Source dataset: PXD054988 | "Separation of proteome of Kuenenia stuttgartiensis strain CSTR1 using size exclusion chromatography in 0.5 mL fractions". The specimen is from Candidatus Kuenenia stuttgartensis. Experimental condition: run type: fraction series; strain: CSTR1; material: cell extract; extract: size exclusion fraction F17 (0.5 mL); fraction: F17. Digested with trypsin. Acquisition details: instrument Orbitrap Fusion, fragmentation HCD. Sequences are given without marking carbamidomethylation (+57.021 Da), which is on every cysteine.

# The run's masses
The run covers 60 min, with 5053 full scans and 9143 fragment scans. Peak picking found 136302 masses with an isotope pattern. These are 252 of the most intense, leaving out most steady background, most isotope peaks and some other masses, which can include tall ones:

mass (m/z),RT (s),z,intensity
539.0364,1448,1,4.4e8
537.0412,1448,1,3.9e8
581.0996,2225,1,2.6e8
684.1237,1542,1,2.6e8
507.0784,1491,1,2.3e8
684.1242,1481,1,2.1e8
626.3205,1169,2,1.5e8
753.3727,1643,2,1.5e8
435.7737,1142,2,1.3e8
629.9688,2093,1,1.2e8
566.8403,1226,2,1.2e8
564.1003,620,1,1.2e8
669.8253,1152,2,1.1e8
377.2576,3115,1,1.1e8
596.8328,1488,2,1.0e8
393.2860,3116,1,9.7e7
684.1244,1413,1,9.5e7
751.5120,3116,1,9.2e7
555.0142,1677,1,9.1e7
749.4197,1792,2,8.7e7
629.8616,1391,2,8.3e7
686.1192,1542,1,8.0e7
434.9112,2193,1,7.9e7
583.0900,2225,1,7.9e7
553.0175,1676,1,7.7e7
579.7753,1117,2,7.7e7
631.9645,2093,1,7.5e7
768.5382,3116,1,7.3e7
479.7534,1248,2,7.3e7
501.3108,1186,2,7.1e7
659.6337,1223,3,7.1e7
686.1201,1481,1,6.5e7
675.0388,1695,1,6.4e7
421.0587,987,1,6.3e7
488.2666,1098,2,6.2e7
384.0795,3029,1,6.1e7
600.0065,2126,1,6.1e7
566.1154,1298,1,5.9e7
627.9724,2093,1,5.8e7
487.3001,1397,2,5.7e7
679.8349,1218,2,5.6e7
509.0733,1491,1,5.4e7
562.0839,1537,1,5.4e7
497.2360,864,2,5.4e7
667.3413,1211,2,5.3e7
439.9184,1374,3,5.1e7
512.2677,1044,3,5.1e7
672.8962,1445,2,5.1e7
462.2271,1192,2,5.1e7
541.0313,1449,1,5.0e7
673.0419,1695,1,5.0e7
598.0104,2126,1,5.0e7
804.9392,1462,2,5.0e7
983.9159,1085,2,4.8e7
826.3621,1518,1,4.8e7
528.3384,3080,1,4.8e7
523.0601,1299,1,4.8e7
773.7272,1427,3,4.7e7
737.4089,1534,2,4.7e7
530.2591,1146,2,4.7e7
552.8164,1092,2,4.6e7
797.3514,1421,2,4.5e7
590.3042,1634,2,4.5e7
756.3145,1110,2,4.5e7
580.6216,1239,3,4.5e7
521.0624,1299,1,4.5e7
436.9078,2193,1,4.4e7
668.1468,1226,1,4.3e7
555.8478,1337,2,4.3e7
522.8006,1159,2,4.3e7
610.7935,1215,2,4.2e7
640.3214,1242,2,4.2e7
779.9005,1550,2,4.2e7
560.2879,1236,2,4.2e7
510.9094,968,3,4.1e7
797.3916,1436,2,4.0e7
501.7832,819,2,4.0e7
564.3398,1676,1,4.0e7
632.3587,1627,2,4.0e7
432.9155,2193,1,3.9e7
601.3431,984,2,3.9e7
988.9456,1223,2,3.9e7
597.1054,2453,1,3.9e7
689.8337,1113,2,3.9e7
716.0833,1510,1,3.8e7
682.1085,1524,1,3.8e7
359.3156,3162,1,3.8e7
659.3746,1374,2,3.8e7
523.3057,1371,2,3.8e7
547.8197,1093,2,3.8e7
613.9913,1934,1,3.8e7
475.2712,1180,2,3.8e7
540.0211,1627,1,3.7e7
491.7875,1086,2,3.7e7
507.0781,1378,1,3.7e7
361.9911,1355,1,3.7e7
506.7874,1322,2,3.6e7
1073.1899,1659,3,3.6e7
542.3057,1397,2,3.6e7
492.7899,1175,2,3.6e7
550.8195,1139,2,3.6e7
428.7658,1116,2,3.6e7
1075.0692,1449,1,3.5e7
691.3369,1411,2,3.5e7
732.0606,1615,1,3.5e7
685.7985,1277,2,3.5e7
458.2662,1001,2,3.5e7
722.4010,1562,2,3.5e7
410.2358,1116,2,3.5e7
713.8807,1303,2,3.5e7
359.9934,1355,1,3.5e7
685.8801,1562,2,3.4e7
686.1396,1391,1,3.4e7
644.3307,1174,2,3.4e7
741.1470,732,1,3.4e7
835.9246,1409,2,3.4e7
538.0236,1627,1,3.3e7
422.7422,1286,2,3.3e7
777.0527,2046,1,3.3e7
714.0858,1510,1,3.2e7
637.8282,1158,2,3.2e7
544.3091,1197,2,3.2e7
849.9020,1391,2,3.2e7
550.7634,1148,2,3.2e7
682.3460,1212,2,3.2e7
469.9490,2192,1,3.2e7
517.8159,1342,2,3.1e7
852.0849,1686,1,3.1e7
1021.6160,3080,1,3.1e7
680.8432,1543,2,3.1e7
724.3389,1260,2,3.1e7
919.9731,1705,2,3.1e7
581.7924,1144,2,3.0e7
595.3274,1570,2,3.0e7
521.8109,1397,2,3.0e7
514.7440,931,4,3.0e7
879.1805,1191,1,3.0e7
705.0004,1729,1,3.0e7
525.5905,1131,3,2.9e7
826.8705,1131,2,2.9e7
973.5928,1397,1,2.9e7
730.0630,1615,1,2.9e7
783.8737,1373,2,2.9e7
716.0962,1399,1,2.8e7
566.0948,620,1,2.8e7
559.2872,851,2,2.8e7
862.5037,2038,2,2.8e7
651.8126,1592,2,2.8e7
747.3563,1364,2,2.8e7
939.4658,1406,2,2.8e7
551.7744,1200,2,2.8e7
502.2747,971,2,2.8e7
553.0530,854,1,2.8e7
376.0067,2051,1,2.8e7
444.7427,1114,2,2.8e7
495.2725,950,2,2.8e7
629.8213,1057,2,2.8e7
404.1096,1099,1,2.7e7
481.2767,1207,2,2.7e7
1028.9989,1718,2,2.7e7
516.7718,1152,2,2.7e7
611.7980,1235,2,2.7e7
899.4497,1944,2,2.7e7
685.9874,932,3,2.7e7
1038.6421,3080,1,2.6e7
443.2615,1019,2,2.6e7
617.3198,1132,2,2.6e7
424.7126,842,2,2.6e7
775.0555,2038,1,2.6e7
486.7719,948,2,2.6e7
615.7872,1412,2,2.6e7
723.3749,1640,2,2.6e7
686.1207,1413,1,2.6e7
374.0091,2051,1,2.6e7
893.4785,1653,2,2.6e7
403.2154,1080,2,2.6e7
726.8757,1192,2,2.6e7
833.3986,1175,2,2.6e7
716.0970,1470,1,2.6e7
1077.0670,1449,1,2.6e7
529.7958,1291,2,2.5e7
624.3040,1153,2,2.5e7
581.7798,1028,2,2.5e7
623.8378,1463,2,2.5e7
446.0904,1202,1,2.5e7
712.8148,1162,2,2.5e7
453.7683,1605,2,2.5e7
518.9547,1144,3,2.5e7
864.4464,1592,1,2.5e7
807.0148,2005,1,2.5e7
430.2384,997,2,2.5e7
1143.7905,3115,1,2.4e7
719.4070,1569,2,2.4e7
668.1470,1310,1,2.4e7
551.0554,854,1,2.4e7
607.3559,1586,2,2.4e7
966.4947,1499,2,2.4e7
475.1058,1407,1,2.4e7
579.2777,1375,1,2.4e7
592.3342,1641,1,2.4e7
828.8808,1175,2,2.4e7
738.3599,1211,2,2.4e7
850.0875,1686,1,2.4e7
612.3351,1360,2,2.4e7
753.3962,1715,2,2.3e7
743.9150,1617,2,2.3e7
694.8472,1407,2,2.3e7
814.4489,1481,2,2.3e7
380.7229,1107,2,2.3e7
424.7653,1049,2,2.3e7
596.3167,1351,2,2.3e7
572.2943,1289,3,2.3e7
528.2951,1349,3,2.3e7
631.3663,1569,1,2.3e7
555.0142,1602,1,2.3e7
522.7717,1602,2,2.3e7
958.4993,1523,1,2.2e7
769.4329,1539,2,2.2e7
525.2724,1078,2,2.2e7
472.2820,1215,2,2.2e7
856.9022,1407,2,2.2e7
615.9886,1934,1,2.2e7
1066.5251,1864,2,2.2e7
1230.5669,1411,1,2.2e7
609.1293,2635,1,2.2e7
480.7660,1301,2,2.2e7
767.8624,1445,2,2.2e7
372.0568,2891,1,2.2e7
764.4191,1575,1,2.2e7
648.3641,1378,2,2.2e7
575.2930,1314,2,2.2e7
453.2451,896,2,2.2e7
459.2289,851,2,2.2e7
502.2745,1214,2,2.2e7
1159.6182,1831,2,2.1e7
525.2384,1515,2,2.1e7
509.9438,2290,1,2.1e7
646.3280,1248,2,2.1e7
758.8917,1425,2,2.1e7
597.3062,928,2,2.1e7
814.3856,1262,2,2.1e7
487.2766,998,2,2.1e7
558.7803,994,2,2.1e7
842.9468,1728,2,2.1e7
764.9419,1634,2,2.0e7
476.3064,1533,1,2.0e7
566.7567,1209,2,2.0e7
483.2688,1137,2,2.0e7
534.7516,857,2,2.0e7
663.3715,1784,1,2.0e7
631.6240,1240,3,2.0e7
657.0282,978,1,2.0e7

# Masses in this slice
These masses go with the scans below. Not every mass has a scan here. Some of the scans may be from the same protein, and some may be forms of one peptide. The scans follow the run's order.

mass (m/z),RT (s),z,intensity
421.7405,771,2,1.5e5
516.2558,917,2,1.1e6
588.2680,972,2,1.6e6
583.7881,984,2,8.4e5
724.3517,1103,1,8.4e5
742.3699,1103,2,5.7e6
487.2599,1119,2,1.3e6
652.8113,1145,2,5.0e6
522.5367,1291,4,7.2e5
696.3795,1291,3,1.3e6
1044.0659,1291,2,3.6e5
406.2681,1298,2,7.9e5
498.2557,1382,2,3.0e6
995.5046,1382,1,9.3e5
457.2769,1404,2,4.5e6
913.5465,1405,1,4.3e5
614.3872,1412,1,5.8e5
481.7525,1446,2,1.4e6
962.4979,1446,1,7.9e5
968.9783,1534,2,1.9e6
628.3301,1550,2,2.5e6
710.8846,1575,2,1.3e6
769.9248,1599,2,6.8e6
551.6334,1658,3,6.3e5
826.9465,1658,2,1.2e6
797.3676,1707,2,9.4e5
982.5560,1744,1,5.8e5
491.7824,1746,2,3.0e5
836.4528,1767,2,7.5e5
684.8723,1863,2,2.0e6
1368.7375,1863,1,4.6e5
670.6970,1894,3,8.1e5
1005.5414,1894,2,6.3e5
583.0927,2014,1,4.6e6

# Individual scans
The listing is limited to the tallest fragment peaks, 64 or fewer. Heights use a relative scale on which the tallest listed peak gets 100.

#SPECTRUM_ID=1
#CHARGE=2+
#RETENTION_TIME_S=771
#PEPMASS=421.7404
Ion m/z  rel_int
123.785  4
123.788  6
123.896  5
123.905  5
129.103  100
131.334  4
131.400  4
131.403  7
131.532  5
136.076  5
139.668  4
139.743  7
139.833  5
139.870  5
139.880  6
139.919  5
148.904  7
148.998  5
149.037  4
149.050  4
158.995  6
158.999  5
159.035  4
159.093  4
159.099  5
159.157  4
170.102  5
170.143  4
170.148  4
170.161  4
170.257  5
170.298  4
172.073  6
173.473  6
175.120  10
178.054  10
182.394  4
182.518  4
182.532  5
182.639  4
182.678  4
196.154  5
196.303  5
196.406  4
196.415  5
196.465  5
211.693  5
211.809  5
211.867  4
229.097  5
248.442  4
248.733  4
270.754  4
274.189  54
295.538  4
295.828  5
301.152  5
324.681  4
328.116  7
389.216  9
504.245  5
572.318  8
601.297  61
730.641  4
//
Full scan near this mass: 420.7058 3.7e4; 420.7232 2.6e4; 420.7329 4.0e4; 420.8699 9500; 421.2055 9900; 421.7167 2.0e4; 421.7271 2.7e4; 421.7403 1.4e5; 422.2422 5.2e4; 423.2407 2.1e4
Leading candidate: LKPDDVR, 98%
Protein: Dihydrolipoamide acetyltransferase component of pyruvate dehydrogenase complex (sucB, Q1Q664, Kuenenia stuttgartiensis)
Labelled peaks:
- y5, 601.297
- y2, 274.189
- y1, 175.120
- y3, 389.216
- PDD internal, 328.116
- y5²⁺, 301.152
- y4, 504.245

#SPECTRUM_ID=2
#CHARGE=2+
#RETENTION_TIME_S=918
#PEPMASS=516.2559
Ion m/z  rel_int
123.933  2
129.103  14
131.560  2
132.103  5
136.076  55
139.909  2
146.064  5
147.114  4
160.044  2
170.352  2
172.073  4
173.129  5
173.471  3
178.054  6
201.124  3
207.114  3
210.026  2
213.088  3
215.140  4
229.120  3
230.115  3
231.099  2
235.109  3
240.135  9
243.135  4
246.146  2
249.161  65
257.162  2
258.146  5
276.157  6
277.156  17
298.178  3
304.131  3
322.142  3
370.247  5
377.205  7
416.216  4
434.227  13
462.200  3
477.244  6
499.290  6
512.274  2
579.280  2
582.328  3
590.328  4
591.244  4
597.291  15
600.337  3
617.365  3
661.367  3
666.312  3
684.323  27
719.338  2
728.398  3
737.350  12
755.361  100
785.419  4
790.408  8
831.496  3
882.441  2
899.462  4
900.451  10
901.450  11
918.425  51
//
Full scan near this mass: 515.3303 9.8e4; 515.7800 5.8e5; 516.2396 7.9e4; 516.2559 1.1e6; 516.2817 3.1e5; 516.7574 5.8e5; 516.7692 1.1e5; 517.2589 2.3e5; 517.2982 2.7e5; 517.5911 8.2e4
Leading candidate: IYASYGTEK, 99%
Protein: NADP-reducing hydrogenase subunit HndC (nuoF, Q1PW49, Kuenenia stuttgartiensis)
Labelled peaks:
- y7, 755.361
- a2, 249.161
- imm(Y), 136.076
- y8, 918.425
- y6, 684.323
- b2, 277.156
- y5, 597.291
- y1-H2O, 129.103
- y4, 434.227
- y7-H2O, 737.350
- y3, 377.205
- y2, 276.157
- y2-H2O, 258.146
- y4-H2O, 416.216
- y1, 147.114
- YAS-H2O internal, 304.131
- YA-CO internal, 207.114
- TE-H2O internal, 213.088
- YAS internal, 322.142
- y6-H2O, 666.312
- YA internal, 235.109
- TE internal, 231.099
- y5-H2O, 579.280

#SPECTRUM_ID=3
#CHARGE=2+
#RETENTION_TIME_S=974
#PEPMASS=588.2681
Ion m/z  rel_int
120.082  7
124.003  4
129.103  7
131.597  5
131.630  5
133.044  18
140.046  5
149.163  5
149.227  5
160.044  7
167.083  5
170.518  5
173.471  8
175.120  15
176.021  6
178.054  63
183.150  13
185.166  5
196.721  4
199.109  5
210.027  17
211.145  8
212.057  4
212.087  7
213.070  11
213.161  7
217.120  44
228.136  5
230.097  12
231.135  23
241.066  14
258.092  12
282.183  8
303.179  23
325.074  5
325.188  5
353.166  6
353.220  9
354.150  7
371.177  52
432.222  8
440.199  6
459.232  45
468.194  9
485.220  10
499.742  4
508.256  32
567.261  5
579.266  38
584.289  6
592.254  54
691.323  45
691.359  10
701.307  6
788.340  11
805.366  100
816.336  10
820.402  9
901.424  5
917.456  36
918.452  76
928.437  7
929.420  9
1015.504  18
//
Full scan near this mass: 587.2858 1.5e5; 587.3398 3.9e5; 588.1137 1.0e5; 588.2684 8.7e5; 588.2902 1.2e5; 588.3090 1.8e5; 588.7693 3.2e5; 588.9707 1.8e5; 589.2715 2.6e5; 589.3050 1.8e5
Leading candidate: CPLNVCEQR, 99%
Protein: Adenylyl-sulfate kinase (cysC, Q1PYG3, Kuenenia stuttgartiensis)
Labelled peaks:
- y6, 805.366
- y7, 918.452
- y4, 592.254
- b3, 371.177
- y5, 691.323
- parent-H2O²⁺, 579.266
- y8²⁺, 508.256
- y2, 303.179
- a1, 133.044
- y8, 1015.504
- y1, 175.120
- PL-CO internal, 183.150
- b2, 258.092
- a2, 230.097
- y6-NH3, 788.340
- b4, 485.220
- b4-NH3, 468.194
- PL internal, 211.145
- y3, 432.222
- b5, 584.289
- b3-H2O, 353.166
- LN internal, 228.136
- y7-NH3, 901.424
- b5-NH3, 567.261
- PLN internal, 325.188
- y8-NH3²⁺, 499.742

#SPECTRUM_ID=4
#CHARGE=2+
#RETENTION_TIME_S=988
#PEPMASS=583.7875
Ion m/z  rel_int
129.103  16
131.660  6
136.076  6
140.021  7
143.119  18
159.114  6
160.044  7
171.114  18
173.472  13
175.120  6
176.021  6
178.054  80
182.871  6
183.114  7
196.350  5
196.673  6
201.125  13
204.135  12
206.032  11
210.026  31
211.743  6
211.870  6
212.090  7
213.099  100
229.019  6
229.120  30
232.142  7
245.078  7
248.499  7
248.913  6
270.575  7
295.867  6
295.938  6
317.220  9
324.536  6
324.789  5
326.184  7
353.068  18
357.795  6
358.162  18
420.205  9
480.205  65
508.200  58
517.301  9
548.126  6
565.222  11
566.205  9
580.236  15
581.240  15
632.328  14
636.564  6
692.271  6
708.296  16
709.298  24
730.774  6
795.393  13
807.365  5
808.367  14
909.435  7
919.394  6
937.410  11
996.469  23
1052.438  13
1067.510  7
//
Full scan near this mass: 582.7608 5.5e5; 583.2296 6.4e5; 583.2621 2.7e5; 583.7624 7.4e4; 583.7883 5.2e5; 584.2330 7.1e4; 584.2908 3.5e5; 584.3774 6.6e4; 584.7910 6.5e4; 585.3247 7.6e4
Leading candidate: VASNYDAEIGK, 90%
Protein: Chaperonin GroEL (groEL, Q1PXW0, Kuenenia stuttgartiensis)
Labelled peaks:
- y9, 996.469
- a2, 143.119
- b2, 171.114
- y1-H2O, 129.103
- y6, 632.328
- y7, 795.393
- y2, 204.135
- y3, 317.220
- y5, 517.301
- y8, 909.435
- y10, 1067.510
- imm(Y), 136.076

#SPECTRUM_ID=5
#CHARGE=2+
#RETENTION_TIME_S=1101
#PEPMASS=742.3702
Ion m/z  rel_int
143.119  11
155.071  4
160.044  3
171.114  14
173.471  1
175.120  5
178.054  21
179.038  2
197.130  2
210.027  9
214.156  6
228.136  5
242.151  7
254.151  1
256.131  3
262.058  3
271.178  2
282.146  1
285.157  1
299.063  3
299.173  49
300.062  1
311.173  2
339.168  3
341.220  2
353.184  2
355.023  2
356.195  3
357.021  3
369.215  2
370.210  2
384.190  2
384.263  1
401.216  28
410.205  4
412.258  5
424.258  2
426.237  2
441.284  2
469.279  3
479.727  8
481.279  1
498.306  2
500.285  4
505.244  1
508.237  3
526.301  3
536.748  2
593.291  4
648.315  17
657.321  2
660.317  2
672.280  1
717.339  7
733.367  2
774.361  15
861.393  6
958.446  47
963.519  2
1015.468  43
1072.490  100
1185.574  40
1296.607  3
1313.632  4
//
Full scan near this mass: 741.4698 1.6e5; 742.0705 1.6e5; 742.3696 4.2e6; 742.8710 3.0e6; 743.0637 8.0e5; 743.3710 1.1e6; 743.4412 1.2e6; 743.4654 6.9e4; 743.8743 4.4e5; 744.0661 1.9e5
Leading candidate: AVQLGGPSGGCVPER, 99%
Protein: NADP-reducing hydrogenase subunit HndC (nuoF, Q1PW49, Kuenenia stuttgartiensis)
Labelled peaks:
- y11, 1072.490
- b3, 299.173
- y9, 958.446
- y10, 1015.468
- y12, 1185.574
- y3, 401.216
- y13-H2O²⁺, 648.315
- y7, 774.361
- b2, 171.114
- a2, 143.119
- y9²⁺, 479.727
- QL internal, 242.151
- y6, 717.339
- QL-CO internal, 214.156
- y8, 861.393
- VQ internal, 228.136
- y1, 175.120
- b4, 412.258
- y13, 1313.632
- y4, 500.285
- y12²⁺, 593.291
- y13-NH3, 1296.607
- b6, 526.301
- y10²⁺, 508.237
- b5, 469.279
- QLGG internal, 356.195
- y13²⁺, 657.321
- y5, 660.317
- y3-NH3, 384.190
- VP internal, 197.130
- a3, 271.178
- parent-H2O²⁺, 733.367
- a6, 498.306
- VQL internal, 341.220
- a5, 441.284
- y11²⁺, 536.748
- a4, 384.263
- b3-NH3, 282.146

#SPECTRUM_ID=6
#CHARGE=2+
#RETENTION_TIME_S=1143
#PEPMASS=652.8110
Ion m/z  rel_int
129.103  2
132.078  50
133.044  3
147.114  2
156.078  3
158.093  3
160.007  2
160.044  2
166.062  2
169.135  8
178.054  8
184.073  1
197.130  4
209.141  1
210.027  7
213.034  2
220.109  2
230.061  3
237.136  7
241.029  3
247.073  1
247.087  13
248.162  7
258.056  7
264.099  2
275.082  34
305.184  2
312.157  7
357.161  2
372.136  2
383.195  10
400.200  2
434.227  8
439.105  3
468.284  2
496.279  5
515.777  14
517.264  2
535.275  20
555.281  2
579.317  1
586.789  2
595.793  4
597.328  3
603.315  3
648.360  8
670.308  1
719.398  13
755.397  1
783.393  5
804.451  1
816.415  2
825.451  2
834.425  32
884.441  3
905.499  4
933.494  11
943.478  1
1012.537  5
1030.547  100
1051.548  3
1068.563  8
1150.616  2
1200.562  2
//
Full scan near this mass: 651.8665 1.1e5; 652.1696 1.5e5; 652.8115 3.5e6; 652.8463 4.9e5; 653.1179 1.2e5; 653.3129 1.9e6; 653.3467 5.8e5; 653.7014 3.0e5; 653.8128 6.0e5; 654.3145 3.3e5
Leading candidate: NCPVDAITGETK, 99%
Protein: NADP-reducing hydrogenase subunit HndC (nuoF, Q1PW49, Kuenenia stuttgartiensis)
Labelled peaks:
- y10, 1030.547
- b2, 275.082
- y8, 834.425
- y5, 535.275
- y10²⁺, 515.777
- a2, 247.087
- y7, 719.398
- y9, 933.494
- PVDA internal, 383.195
- y6, 648.360
- PV-CO internal, 169.135
- y4, 434.227
- b2-NH3, 258.056
- y2, 248.162
- PVD internal, 312.157
- y10-H2O, 1012.537
- PVDAI internal, 496.279
- y11²⁺, 595.793
- PV internal, 197.130
- imm(C(cam)), 133.044
- PVDAIT internal, 597.328
- b3, 372.136
- y1, 147.114
- y8-H2O, 816.415
- y11-H2O²⁺, 586.789
- CPV internal, 357.161
- y5-H2O, 517.264
- y1-H2O, 129.103

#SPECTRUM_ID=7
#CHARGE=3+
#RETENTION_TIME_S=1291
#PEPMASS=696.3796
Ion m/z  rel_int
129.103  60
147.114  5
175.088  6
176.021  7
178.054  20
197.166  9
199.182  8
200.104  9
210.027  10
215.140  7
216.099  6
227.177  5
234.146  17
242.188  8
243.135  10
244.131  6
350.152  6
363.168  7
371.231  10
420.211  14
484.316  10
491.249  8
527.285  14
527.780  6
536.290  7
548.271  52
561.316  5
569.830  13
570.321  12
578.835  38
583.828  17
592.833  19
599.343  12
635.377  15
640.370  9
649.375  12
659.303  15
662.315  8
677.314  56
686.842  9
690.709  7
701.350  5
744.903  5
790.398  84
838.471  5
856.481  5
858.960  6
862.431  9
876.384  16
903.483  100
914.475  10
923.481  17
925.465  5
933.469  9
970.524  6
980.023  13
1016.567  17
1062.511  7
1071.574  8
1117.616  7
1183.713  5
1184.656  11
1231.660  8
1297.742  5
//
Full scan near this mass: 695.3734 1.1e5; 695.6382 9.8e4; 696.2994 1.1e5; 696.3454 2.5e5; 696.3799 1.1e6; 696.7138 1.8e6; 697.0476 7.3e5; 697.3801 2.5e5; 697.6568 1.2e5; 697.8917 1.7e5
Leading candidate: KIEIDKENTIIIEGAGESK, 99%
Protein: Chaperonin GroEL (groEL, Q1PXW0, Kuenenia stuttgartiensis)
Labelled peaks:
- y9, 903.483
- y8, 790.398
- y1-H2O, 129.103
- y7, 677.314
- y6, 548.271
- b10²⁺, 592.833
- b10-H2O²⁺, 583.828
- y2, 234.146
- y17²⁺, 923.481
- y10, 1016.567
- y7-H2O, 659.303
- b9-H2O²⁺, 527.285
- y4, 420.211
- y18²⁺, 980.023
- b5, 599.343
- b11²⁺, 649.375
- b10, 1184.656
- y17-H2O²⁺, 914.475
- IE internal, 243.135
- b4, 484.316
- b3, 371.231
- b11-H2O²⁺, 640.370
- b9, 1071.574
- y5, 491.249
- b2, 242.188
- II-CO internal, 199.182
- y12, 1231.660
- y11, 1117.616
- TI internal, 215.140
- b9²⁺, 536.290
- parent-NH3³⁺, 690.709
- b9-NH3²⁺, 527.780
- b8, 970.524
- DK internal, 244.131
- y16²⁺, 858.960
- b7, 856.481
- b7-H2O, 838.471
- b11, 1297.742
- II internal, 227.177
- y14²⁺, 744.903
- y1, 147.114
Likely co-fragmented peptide: QSLEASLAETEGR (2+, m/z 695.84): b2 216.099, y6 662.315, y8 862.431, y9 933.469, y10 1062.511

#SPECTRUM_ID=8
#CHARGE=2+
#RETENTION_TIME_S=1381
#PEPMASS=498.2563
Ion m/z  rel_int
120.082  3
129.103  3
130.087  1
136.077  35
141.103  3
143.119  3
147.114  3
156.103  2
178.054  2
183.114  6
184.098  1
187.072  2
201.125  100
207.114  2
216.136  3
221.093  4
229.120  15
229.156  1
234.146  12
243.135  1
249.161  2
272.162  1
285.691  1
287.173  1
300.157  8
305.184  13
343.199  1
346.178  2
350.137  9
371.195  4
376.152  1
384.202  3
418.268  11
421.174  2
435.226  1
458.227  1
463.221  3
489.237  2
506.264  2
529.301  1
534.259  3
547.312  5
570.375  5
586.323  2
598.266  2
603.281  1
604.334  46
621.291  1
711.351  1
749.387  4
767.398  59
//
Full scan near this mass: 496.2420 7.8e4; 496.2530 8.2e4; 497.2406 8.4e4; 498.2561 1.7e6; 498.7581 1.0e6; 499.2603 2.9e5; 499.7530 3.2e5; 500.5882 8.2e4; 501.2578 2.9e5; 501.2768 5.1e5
Leading candidate: DLYGELASK, 99%
Protein: NADP-reducing hydrogenase subunit HndC (nuoF, Q1PW49, Kuenenia stuttgartiensis)
Labelled peaks:
- a2, 201.125
- y7, 767.398
- y6, 604.334
- imm(Y), 136.077
- b2, 229.120
- y3, 305.184
- y2, 234.146
- y4, 418.268
- YGE internal, 350.137
- GEL internal, 300.157
- y5, 547.312
- GELA internal, 371.195
- y7-H2O, 749.387
- YG internal, 221.093
- y1-H2O, 129.103
- y1, 147.114
- LYGE internal, 463.221
- y7²⁺, 384.202
- y2-H2O, 216.136
- y6-H2O, 586.323
- GE internal, 187.072
- y5-H2O, 529.301
- y1-NH3, 130.087
- LAS internal, 272.162
- y3-H2O, 287.173
- EL internal, 243.135

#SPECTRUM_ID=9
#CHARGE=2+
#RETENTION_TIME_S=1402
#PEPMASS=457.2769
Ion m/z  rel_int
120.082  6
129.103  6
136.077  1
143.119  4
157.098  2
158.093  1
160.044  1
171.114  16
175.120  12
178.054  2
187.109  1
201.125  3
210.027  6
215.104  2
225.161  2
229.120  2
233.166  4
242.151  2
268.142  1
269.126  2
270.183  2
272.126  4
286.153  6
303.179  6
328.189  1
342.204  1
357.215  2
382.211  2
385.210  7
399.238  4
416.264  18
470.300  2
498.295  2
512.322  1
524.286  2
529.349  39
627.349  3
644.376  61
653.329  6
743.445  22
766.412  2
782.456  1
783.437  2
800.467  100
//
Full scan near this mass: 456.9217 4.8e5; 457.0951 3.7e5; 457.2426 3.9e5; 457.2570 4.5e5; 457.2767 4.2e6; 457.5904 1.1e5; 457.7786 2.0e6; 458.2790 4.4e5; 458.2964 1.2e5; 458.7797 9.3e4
Leading candidate: IGVDILQR, 99%
Protein: Chaperonin GroEL (groEL, Q1PXW0, Kuenenia stuttgartiensis)
Labelled peaks:
- y7, 800.467
- y5, 644.376
- y4, 529.349
- y6, 743.445
- y3, 416.264
- b2, 171.114
- y1, 175.120
- b4, 385.210
- GV-CO internal, 129.103
- y2, 303.179
- y2-NH3, 286.153
- a2, 143.119
- GVD internal, 272.126
- y3-NH3, 399.238
- y5-NH3, 627.349
- DI-CO internal, 201.125
- VD internal, 215.104
- DI internal, 229.120
- a4, 357.215
- y7-NH3, 783.437
- LQ internal, 242.151
- GV internal, 157.098
- a5, 470.300
- b5, 498.295
- b3, 270.183
- y7-H2O, 782.456
- VD-CO internal, 187.109
- DIL internal, 342.204
- y4-NH3, 512.322
- VDI internal, 328.189
- y1-NH3, 158.093

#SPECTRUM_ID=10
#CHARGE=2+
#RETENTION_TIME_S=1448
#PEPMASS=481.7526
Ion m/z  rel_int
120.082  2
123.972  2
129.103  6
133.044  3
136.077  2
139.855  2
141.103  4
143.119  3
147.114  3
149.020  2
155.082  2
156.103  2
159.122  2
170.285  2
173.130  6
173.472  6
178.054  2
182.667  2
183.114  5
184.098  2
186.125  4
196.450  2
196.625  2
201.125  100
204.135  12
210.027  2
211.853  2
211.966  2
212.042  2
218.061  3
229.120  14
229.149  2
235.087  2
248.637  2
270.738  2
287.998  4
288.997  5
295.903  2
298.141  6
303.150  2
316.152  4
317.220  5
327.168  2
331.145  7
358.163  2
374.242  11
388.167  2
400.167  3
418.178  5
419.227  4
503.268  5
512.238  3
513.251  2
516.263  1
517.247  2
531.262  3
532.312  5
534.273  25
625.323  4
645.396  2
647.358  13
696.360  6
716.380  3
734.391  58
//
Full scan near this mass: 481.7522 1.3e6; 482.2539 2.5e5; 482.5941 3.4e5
Leading candidate: DLSLCGLGK, 99%
Protein: NADP-reducing hydrogenase subunit HndC (nuoF, Q1PW49, Kuenenia stuttgartiensis)
Labelled peaks:
- a2, 201.125
- y7, 734.391
- y5, 534.273
- b2, 229.120
- y6, 647.358
- y2, 204.135
- y4, 374.242
- LCG internal, 331.145
- b3-H2O, 298.141
- y1-H2O, 129.103
- SLCG internal, 418.178
- y3, 317.220
- y2-H2O, 186.125
- b3, 316.152
- y7-H2O, 716.380
- imm(C(cam)), 133.044
- y1, 147.114
- CG internal, 218.061
- CGLG internal, 388.167
- y5-NH3, 517.247

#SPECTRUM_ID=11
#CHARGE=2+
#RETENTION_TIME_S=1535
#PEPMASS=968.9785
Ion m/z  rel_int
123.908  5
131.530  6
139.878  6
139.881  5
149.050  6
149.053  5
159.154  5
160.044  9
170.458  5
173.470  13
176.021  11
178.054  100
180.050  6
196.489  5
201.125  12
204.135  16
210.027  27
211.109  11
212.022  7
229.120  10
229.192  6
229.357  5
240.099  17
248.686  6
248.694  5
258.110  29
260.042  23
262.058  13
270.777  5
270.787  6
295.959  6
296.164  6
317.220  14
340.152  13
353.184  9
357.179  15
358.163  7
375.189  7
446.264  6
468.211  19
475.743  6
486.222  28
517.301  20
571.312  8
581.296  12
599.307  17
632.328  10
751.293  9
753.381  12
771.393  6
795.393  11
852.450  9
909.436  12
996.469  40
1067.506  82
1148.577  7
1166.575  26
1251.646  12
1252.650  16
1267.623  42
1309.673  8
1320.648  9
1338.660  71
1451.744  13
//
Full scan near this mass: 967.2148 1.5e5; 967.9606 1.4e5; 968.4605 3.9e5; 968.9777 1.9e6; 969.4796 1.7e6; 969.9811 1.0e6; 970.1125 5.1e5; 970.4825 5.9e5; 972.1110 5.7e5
Compared with scan 4, the neutral mass is about 770.38 Da heavier. Shared peaks include scan 4's y2, y3, y5, y6, y7, y8, y9 and y10.
Leading candidate: EVEQIATVASNYDAEIGK, 99%
Protein: Chaperonin GroEL (groEL, Q1PXW0, Kuenenia stuttgartiensis)
Labelled peaks:
- y10, 1067.506
- y13, 1338.660
- y12, 1267.623
- y9, 996.469
- EQ internal, 258.110
- b4, 486.222
- y11, 1166.575
- y5, 517.301
- b4-H2O, 468.211
- b5, 599.307
- EQ-H2O internal, 240.099
- y2, 204.135
- VEQ internal, 357.179
- y3, 317.220
- y14, 1451.744
- b3-H2O, 340.152
- b5-H2O, 581.296
- a2, 201.125
- b7-H2O, 753.381
- y8, 909.436
- y7, 795.393
- b2-H2O, 211.109
- y6, 632.328
- b2, 229.120
- b8-H2O, 852.450
- y13-H2O, 1320.648
- a5, 571.312
- b3, 358.163
- y4, 446.264
- b7, 771.393

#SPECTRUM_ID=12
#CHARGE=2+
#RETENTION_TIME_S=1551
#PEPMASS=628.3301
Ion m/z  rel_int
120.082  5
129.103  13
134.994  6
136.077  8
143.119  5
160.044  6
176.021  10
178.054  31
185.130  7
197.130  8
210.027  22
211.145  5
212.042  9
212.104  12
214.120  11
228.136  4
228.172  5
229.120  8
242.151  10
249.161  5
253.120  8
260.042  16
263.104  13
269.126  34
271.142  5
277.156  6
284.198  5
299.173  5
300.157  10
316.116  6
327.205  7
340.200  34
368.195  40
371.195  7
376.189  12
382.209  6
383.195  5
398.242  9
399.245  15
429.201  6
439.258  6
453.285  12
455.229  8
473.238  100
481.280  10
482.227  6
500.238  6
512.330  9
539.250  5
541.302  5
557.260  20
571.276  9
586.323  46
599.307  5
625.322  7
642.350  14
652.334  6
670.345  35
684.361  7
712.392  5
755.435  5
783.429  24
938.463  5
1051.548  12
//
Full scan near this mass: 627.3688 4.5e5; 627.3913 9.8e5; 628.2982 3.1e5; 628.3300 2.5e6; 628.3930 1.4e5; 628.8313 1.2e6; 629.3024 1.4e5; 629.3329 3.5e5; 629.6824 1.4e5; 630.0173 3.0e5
Leading candidate: AAVEEGILPGGGVS, 99%
Protein: Chaperonin GroEL (groEL, Q1PXW0, Kuenenia stuttgartiensis)
Labelled peaks:
- y6, 473.238
- y7, 586.323
- PGGGV internal, 368.195
- b7, 670.345
- PGGG internal, 269.126
- b8, 783.429
- b6, 557.260
- a7, 642.350
- y5, 376.189
- b12, 1051.548
- PGG internal, 212.104
- GGV internal, 214.120
- b3, 242.151
- AVE internal, 300.157
- y6-H2O, 455.229
- b4, 371.195
- EEG internal, 316.116
- AVEE internal, 429.201
- b5, 500.238
- b5-H2O, 482.227
- b7-H2O, 652.334
- a8, 755.435
- GGGV internal, 271.142
- GIL internal, 284.198
- b6-H2O, 539.250

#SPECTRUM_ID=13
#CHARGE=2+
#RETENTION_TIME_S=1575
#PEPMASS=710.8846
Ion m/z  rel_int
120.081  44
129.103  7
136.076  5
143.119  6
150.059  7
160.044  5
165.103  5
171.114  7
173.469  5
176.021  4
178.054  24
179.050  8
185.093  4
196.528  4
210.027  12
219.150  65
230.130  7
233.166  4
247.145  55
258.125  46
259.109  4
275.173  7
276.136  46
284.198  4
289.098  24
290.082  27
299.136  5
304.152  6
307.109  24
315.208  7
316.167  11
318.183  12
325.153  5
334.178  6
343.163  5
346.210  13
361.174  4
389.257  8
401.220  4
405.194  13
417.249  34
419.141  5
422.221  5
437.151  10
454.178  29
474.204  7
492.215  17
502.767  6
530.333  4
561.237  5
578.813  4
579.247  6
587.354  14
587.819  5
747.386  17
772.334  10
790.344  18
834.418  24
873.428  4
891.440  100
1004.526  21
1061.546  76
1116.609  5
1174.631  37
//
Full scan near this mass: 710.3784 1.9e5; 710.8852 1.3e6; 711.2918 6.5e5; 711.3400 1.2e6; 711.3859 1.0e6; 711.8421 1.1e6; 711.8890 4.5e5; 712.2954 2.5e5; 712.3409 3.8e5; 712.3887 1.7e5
Leading candidate: FVIGLGSCGIAAGAK, 99%
Protein: NADP-reducing hydrogenase subunit HndC (nuoF, Q1PW49, Kuenenia stuttgartiensis)
Labelled peaks:
- b9, 891.440
- y12, 1061.546
- a2, 219.150
- b2, 247.145
- imm(F), 120.081
- y13, 1174.631
- b4, 417.249
- b8, 834.418
- b10, 1004.526
- y8, 747.386
- b6, 587.354
- y4, 346.210
- a4, 389.257
- y3, 275.173
- IG internal, 171.114
- y1-H2O, 129.103
- IG-CO internal, 143.119
- y11²⁺, 502.767
- y13²⁺, 587.819
- IGL internal, 284.198
- b5, 530.333
- y13-H2O²⁺, 578.813
- b9-H2O, 873.428

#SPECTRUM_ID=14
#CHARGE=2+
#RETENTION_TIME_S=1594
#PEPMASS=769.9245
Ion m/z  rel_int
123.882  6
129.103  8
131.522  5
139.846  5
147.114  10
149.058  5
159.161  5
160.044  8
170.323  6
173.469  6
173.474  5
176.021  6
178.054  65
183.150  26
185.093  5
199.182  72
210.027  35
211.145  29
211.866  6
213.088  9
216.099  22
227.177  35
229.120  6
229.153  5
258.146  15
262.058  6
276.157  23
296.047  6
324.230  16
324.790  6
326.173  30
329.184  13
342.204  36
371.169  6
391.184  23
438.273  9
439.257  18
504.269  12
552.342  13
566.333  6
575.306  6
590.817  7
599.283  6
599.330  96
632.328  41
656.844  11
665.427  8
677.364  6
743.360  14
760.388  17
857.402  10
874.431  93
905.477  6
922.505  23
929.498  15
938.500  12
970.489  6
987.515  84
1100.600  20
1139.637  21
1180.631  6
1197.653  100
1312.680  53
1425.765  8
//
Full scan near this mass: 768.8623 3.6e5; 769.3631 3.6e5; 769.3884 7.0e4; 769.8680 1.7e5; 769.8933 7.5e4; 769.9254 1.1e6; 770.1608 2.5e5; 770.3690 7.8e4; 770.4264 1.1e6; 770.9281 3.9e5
Leading candidate: ILDPLLNQGAIDEK, 99%
Protein: NADP-reducing hydrogenase subunit HndC (nuoF, Q1PW49, Kuenenia stuttgartiensis)
Labelled peaks:
- y11, 1197.653
- y11²⁺, 599.330
- y8, 874.431
- y9, 987.515
- a2, 199.182
- y12, 1312.680
- y6, 632.328
- b3, 342.204
- b2, 227.177
- LDP internal, 326.173
- PL internal, 211.145
- PL-CO internal, 183.150
- y3, 391.184
- y2, 276.157
- y10, 1100.600
- b4, 439.257
- y7, 760.388
- PLL internal, 324.230
- y2-H2O, 258.146
- y7-NH3, 743.360
- b5, 552.342
- y4, 504.269
- y12²⁺, 656.844
- y1, 147.114
- y8-NH3, 857.402
- DP internal, 213.088
- PLLN internal, 438.273
- b6, 665.427
- y1-H2O, 129.103
- y13, 1425.765
- y11-NH3²⁺, 590.817
- y11-NH3, 1180.631
- LD internal, 229.120
- y5, 575.306
- y9-NH3, 970.489
- NQGA internal, 371.169
- PLLNQ internal, 566.333
- DP-CO internal, 185.093

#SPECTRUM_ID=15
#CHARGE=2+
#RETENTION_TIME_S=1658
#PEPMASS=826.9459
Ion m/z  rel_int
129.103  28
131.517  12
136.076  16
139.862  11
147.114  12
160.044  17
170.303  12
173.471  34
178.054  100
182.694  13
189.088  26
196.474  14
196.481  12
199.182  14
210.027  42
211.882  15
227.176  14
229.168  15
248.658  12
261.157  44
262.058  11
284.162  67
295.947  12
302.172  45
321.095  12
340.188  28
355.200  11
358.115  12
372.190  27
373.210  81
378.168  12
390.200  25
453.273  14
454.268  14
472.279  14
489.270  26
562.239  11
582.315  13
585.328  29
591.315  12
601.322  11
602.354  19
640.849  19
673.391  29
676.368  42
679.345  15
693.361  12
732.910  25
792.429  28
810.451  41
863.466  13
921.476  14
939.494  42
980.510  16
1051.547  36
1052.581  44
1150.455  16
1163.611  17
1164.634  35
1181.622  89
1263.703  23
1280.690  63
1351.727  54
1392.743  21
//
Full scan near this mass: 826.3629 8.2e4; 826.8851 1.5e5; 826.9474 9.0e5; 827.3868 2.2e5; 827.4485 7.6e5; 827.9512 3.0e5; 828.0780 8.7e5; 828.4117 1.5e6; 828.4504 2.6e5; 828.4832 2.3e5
Leading candidate: STIAVELEHALVENK, 99%
Protein: Adenylyl-sulfate kinase (cysC, Q1PYG3, Kuenenia stuttgartiensis)
Labelled peaks:
- y10, 1181.622
- b4, 373.210
- b3-H2O, 284.162
- y11, 1280.690
- y12, 1351.727
- b3, 302.172
- y2, 261.157
- y9, 1052.581
- y8, 939.494
- y12²⁺, 676.368
- y7, 810.451
- b10, 1051.547
- b11, 1164.634
- y6, 673.391
- y5-NH3, 585.328
- y1-H2O, 129.103
- y3-H2O, 372.190
- y4, 489.270
- b2, 189.088
- y13²⁺, 732.910
- y3, 390.200
- b12, 1263.703
- b13, 1392.743
- y5, 602.354
- y11²⁺, 640.849
- y10-H2O, 1163.611
- b9, 980.510
- b5, 472.279
- b5-H2O, 454.268
- y8-H2O, 921.476
- y10-H2O²⁺, 582.315
- y1, 147.114
- y10²⁺, 591.315
- b4-H2O, 355.200
- b6, 601.322

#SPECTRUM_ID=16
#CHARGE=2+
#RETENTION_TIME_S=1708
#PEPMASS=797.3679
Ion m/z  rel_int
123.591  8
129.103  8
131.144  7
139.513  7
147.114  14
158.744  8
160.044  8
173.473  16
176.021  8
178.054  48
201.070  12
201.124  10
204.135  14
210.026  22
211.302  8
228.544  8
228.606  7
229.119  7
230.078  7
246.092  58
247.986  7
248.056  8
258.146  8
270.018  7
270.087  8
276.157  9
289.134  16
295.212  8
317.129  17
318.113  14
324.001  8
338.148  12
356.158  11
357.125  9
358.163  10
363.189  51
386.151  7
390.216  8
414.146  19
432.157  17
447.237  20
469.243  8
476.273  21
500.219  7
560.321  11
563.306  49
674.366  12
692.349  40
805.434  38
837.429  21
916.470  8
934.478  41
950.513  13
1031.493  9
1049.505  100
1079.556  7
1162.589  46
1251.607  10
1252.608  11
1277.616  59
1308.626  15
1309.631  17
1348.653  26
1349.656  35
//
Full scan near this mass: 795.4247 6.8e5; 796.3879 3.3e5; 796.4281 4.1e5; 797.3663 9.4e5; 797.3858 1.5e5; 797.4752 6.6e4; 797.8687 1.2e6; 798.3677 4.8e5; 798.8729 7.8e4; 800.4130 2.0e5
Leading candidate: GGMADLDELESLSEK, 99%
Protein: NADP-reducing hydrogenase subunit HndC (nuoF, Q1PW49, Kuenenia stuttgartiensis)
Labelled peaks:
- y9, 1049.505
- y11, 1277.616
- b3, 246.092
- y3, 363.189
- y5, 563.306
- y10, 1162.589
- y8, 934.478
- y6, 692.349
- y7, 805.434
- y12 13C, 1349.656
- y12, 1348.653
- y4, 476.273
- b5-H2O, 414.146
- b4, 317.129
- b5, 432.157
- a4, 289.134
- y1, 147.114
- MAD internal, 318.113
- LDE internal, 358.163
- SL internal, 201.124
- y2, 276.157
- y9-H2O, 1031.493
- y2-H2O, 258.146
- y1-H2O, 129.103
- y8-H2O, 916.470
- DL internal, 229.119

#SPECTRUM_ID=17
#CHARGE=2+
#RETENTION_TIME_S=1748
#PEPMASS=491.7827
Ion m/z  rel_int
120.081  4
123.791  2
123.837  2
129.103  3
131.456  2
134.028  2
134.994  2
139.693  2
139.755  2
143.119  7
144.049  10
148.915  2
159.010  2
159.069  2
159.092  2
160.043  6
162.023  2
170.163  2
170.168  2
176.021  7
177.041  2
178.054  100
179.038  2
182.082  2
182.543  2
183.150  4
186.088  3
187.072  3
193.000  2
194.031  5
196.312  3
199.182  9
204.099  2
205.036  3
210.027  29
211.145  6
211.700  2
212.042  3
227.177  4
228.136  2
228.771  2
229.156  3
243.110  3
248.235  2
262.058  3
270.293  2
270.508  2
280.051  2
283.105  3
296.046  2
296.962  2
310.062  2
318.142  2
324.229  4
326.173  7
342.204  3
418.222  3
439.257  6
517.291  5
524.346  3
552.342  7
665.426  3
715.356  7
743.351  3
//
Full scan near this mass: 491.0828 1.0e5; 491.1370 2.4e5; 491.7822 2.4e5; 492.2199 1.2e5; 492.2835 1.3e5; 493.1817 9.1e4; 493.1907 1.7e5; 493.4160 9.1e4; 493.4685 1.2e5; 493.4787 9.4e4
Against scan 14, this peptide measures about 556.28 Da lighter. The peaks in common include that scan's b2, b3, b4, b5 and b6. Shifted by that mass: that scan's y7 to 204.099 (y2 here), y8 to 318.142 (y3 here).
Leading candidate: ILDPLLNQG, 85%
Protein: NADP-reducing hydrogenase subunit HndC (nuoF, Q1PW49, Kuenenia stuttgartiensis)
Labelled peaks:
- a2, 199.182
- b5, 552.342
- b4, 439.257
- b2, 227.177
- y2-NH3, 187.072
- b3, 342.204
- y2-H2O, 186.088
- b6, 665.426
- a5, 524.346
- y3, 318.142
- y2, 204.099

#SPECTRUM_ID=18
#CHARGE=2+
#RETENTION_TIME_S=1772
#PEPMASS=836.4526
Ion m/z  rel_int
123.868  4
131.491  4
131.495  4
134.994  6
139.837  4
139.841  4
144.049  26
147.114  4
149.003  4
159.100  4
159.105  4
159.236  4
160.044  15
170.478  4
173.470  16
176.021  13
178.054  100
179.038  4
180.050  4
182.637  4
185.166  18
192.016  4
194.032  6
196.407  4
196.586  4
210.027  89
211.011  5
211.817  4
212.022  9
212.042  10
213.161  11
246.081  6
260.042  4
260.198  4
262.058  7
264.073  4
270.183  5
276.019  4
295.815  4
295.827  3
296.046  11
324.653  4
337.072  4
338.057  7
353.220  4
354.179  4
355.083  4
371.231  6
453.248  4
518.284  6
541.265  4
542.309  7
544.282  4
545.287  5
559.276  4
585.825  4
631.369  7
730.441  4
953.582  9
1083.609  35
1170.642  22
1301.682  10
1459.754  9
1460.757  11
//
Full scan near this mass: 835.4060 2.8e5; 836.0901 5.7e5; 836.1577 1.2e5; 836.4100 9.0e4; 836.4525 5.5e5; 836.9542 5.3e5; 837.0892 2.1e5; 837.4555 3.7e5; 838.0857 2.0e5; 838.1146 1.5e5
Leading candidate: VLGTMSPQQVIEEIK, 99%
Protein: NADP-reducing hydrogenase subunit HndC (nuoF, Q1PW49, Kuenenia stuttgartiensis)
Labelled peaks:
- y9, 1083.609
- y10, 1170.642
- a2, 185.166
- y13 13C, 1460.757
- b2, 213.161
- y11, 1301.682
- y13, 1459.754
- y5, 631.369
- y9²⁺, 542.309
- b4, 371.231
- y4, 518.284
- b3, 270.183
- y1, 147.114
- PQQV internal, 453.248
- y6, 730.441
- b4-H2O, 353.220
- y10²⁺, 585.825
- PQQ internal, 354.179
- y2, 260.198

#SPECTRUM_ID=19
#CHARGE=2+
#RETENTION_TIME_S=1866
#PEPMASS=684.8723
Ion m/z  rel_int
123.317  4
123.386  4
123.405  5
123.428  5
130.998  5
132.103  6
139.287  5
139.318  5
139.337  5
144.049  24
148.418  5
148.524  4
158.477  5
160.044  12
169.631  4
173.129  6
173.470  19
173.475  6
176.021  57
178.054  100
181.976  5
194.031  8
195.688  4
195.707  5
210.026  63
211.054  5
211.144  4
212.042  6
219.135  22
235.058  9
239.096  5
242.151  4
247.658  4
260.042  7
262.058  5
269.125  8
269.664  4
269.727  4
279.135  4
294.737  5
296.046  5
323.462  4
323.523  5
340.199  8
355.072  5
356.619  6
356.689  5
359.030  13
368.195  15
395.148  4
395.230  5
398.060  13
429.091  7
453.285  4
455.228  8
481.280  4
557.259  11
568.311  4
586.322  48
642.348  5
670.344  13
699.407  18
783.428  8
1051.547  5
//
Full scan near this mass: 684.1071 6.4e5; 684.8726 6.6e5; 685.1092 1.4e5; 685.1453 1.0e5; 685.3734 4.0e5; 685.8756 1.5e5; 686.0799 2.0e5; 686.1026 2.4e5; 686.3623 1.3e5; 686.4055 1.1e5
Relative to scan 12, the neutral mass is about 113.08 Da heavier. Recurring here: scan 12's b3, b6, b7, b8 and b12. Shifted by that mass: that scan's y6 to 586.322 (y7 here), y7 to 699.407 (y8 here).
Leading candidate: AAVEEGILPGGGVSL, 99%
Protein: Chaperonin GroEL (groEL, Q1PXW0, Kuenenia stuttgartiensis)
Labelled peaks:
- y7, 586.322
- y2, 219.135
- y8, 699.407
- PGGGV internal, 368.195
- b7, 670.344
- b6, 557.259
- PGGG internal, 269.125
- b8, 783.428
- PGGGVS internal, 455.228
- y1, 132.103
- a7, 642.348
- b12, 1051.547
- b3, 242.151
- y7-H2O, 568.311

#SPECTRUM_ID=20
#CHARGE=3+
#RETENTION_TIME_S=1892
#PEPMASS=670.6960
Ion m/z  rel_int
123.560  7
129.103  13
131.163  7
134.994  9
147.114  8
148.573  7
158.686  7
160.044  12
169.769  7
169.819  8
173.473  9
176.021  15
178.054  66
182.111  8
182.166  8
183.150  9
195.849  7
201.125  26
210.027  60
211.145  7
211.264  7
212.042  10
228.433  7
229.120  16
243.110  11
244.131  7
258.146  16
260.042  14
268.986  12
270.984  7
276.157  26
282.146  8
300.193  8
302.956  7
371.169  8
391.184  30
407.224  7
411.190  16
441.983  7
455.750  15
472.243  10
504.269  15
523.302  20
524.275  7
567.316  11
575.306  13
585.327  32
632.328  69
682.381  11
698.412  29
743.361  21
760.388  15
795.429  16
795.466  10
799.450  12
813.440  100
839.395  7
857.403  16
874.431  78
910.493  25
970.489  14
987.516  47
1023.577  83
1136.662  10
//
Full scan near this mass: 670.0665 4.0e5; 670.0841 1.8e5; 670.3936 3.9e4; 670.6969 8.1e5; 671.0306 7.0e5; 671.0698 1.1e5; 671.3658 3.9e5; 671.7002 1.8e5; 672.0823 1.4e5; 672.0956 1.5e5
Against scan 14, the neutral mass is about 471.23 Da heavier. The peaks in common include scan 14's y2, y3, y4, y5, y6, y7, y8 and y9. Shifted by that mass: that scan's b2 to 698.412 (b6 here), b3 to 813.440 (b7 here), b4 to 910.493 (b8 here), b5 to 1023.577 (b9 here), b6 to 1136.662 (b10 here).
Leading candidate: DLDKILDPLLNQGAIDEK, 99%
Protein: NADP-reducing hydrogenase subunit HndC (nuoF, Q1PW49, Kuenenia stuttgartiensis)
Labelled peaks:
- b7, 813.440
- b9, 1023.577
- y8, 874.431
- y6, 632.328
- y9, 987.516
- b5, 585.327
- y3, 391.184
- b6, 698.412
- a2, 201.125
- y2, 276.157
- b8, 910.493
- y7-NH3, 743.361
- y2-H2O, 258.146
- b7-H2O, 795.429
- b2, 229.120
- y8-NH3, 857.403
- y7, 760.388
- y4, 504.269
- b8²⁺, 455.750
- y9-NH3, 970.489
- y1-H2O, 129.103
- y5, 575.306
- b5-H2O, 567.316
- NQ internal, 243.110
- b10, 1136.662
- b4, 472.243
- PL-CO internal, 183.150
- y1, 147.114
- NQGA internal, 371.169
- DK internal, 244.131
- PL internal, 211.145
- b7²⁺, 407.224

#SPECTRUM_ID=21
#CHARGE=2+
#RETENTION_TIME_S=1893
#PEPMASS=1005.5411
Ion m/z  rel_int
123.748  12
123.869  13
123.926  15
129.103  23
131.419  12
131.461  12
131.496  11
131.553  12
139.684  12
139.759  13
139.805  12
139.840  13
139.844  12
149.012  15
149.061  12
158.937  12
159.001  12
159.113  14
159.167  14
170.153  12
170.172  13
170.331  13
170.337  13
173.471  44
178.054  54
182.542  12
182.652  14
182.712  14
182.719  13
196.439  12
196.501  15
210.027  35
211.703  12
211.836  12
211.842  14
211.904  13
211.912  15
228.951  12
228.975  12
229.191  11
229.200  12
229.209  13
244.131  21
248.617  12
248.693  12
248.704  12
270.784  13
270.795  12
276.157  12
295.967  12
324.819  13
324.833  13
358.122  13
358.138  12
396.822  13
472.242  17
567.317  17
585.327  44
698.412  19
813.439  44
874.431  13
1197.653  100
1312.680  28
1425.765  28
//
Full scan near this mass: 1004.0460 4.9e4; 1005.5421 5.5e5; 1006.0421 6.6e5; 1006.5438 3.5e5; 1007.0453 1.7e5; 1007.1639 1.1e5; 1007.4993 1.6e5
The same neutral mass as scan 20, in a different charge state and at about the same time. Shared peaks include that scan's b4, b5, b6, b7, y2 and y8.
Leading candidate: DLDKILDPLLNQGAIDEK, 90%
Protein: NADP-reducing hydrogenase subunit HndC (nuoF, Q1PW49, Kuenenia stuttgartiensis)
Labelled peaks:
- y11, 1197.653
- b5, 585.327
- b7, 813.439
- y13, 1425.765
- y12, 1312.680
- y1-H2O, 129.103
- b6, 698.412
- b5-H2O, 567.317
- b4, 472.242
- y8, 874.431
- y2, 276.157

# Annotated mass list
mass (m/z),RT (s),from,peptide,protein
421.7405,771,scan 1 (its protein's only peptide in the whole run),LKPDDVR,sucB (rests on one peptide)
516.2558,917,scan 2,IYASYGTEK,nuoF
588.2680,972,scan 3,CPLNVCEQR,cysC
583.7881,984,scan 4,VASNYDAEIGK,groEL
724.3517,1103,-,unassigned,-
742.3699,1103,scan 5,AVQLGGPSGGCVPER,nuoF
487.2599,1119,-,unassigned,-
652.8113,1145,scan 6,NCPVDAITGETK,nuoF
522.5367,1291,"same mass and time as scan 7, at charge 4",KIEIDKENTIIIEGAGESK,groEL
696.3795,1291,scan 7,KIEIDKENTIIIEGAGESK,groEL
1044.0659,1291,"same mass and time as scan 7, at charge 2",KIEIDKENTIIIEGAGESK,groEL
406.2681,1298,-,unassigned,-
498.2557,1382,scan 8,DLYGELASK,nuoF
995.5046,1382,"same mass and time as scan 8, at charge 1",DLYGELASK,nuoF
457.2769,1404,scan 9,IGVDILQR,groEL
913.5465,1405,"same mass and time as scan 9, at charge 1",IGVDILQR,groEL
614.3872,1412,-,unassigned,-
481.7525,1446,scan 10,DLSLCGLGK,nuoF
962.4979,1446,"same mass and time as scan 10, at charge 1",DLSLCGLGK,nuoF
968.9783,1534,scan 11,EVEQIATVASNYDAEIGK,groEL
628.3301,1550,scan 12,AAVEEGILPGGGVS,groEL
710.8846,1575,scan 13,FVIGLGSCGIAAGAK,nuoF
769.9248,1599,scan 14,ILDPLLNQGAIDEK,nuoF
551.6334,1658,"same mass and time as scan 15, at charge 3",STIAVELEHALVENK,cysC
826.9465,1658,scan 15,STIAVELEHALVENK,cysC
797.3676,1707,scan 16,GGMADLDELESLSEK,nuoF
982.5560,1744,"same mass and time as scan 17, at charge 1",ILDPLLNQG,nuoF
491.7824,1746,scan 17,ILDPLLNQG,nuoF
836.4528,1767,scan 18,VLGTMSPQQVIEEIK,nuoF
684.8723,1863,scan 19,AAVEEGILPGGGVSL,groEL
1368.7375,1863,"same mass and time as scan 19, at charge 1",AAVEEGILPGGGVSL,groEL
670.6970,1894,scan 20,DLDKILDPLLNQGAIDEK,nuoF
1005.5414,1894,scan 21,DLDKILDPLLNQGAIDEK,nuoF
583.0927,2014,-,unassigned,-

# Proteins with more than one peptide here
- Scans 2, 5, 6, 8, 10, 13, 14, 16, 17, 18, 20 and 21: 11 peptides of NADP-reducing hydrogenase subunit HndC (nuoF, Q1PW49, Kuenenia stuttgartiensis). These scans cover residues 10-33, 76-93, 143-157, 336-344, 390-404, 477-491, 494-502 and 555-566 of its 594 residues.
- Scans 3 and 15: 2 peptides of Adenylyl-sulfate kinase (cysC, Q1PYG3, Kuenenia stuttgartiensis). These scans cover residues 43-57 and 135-143 of its 203 residues.
- Scans 4, 7, 9, 11, 12 and 19: 6 peptides of Chaperonin GroEL (groEL, Q1PXW0, Kuenenia stuttgartiensis). These scans cover residues 185-202, 364-382, 447-461 and 479-486 of its 587 residues.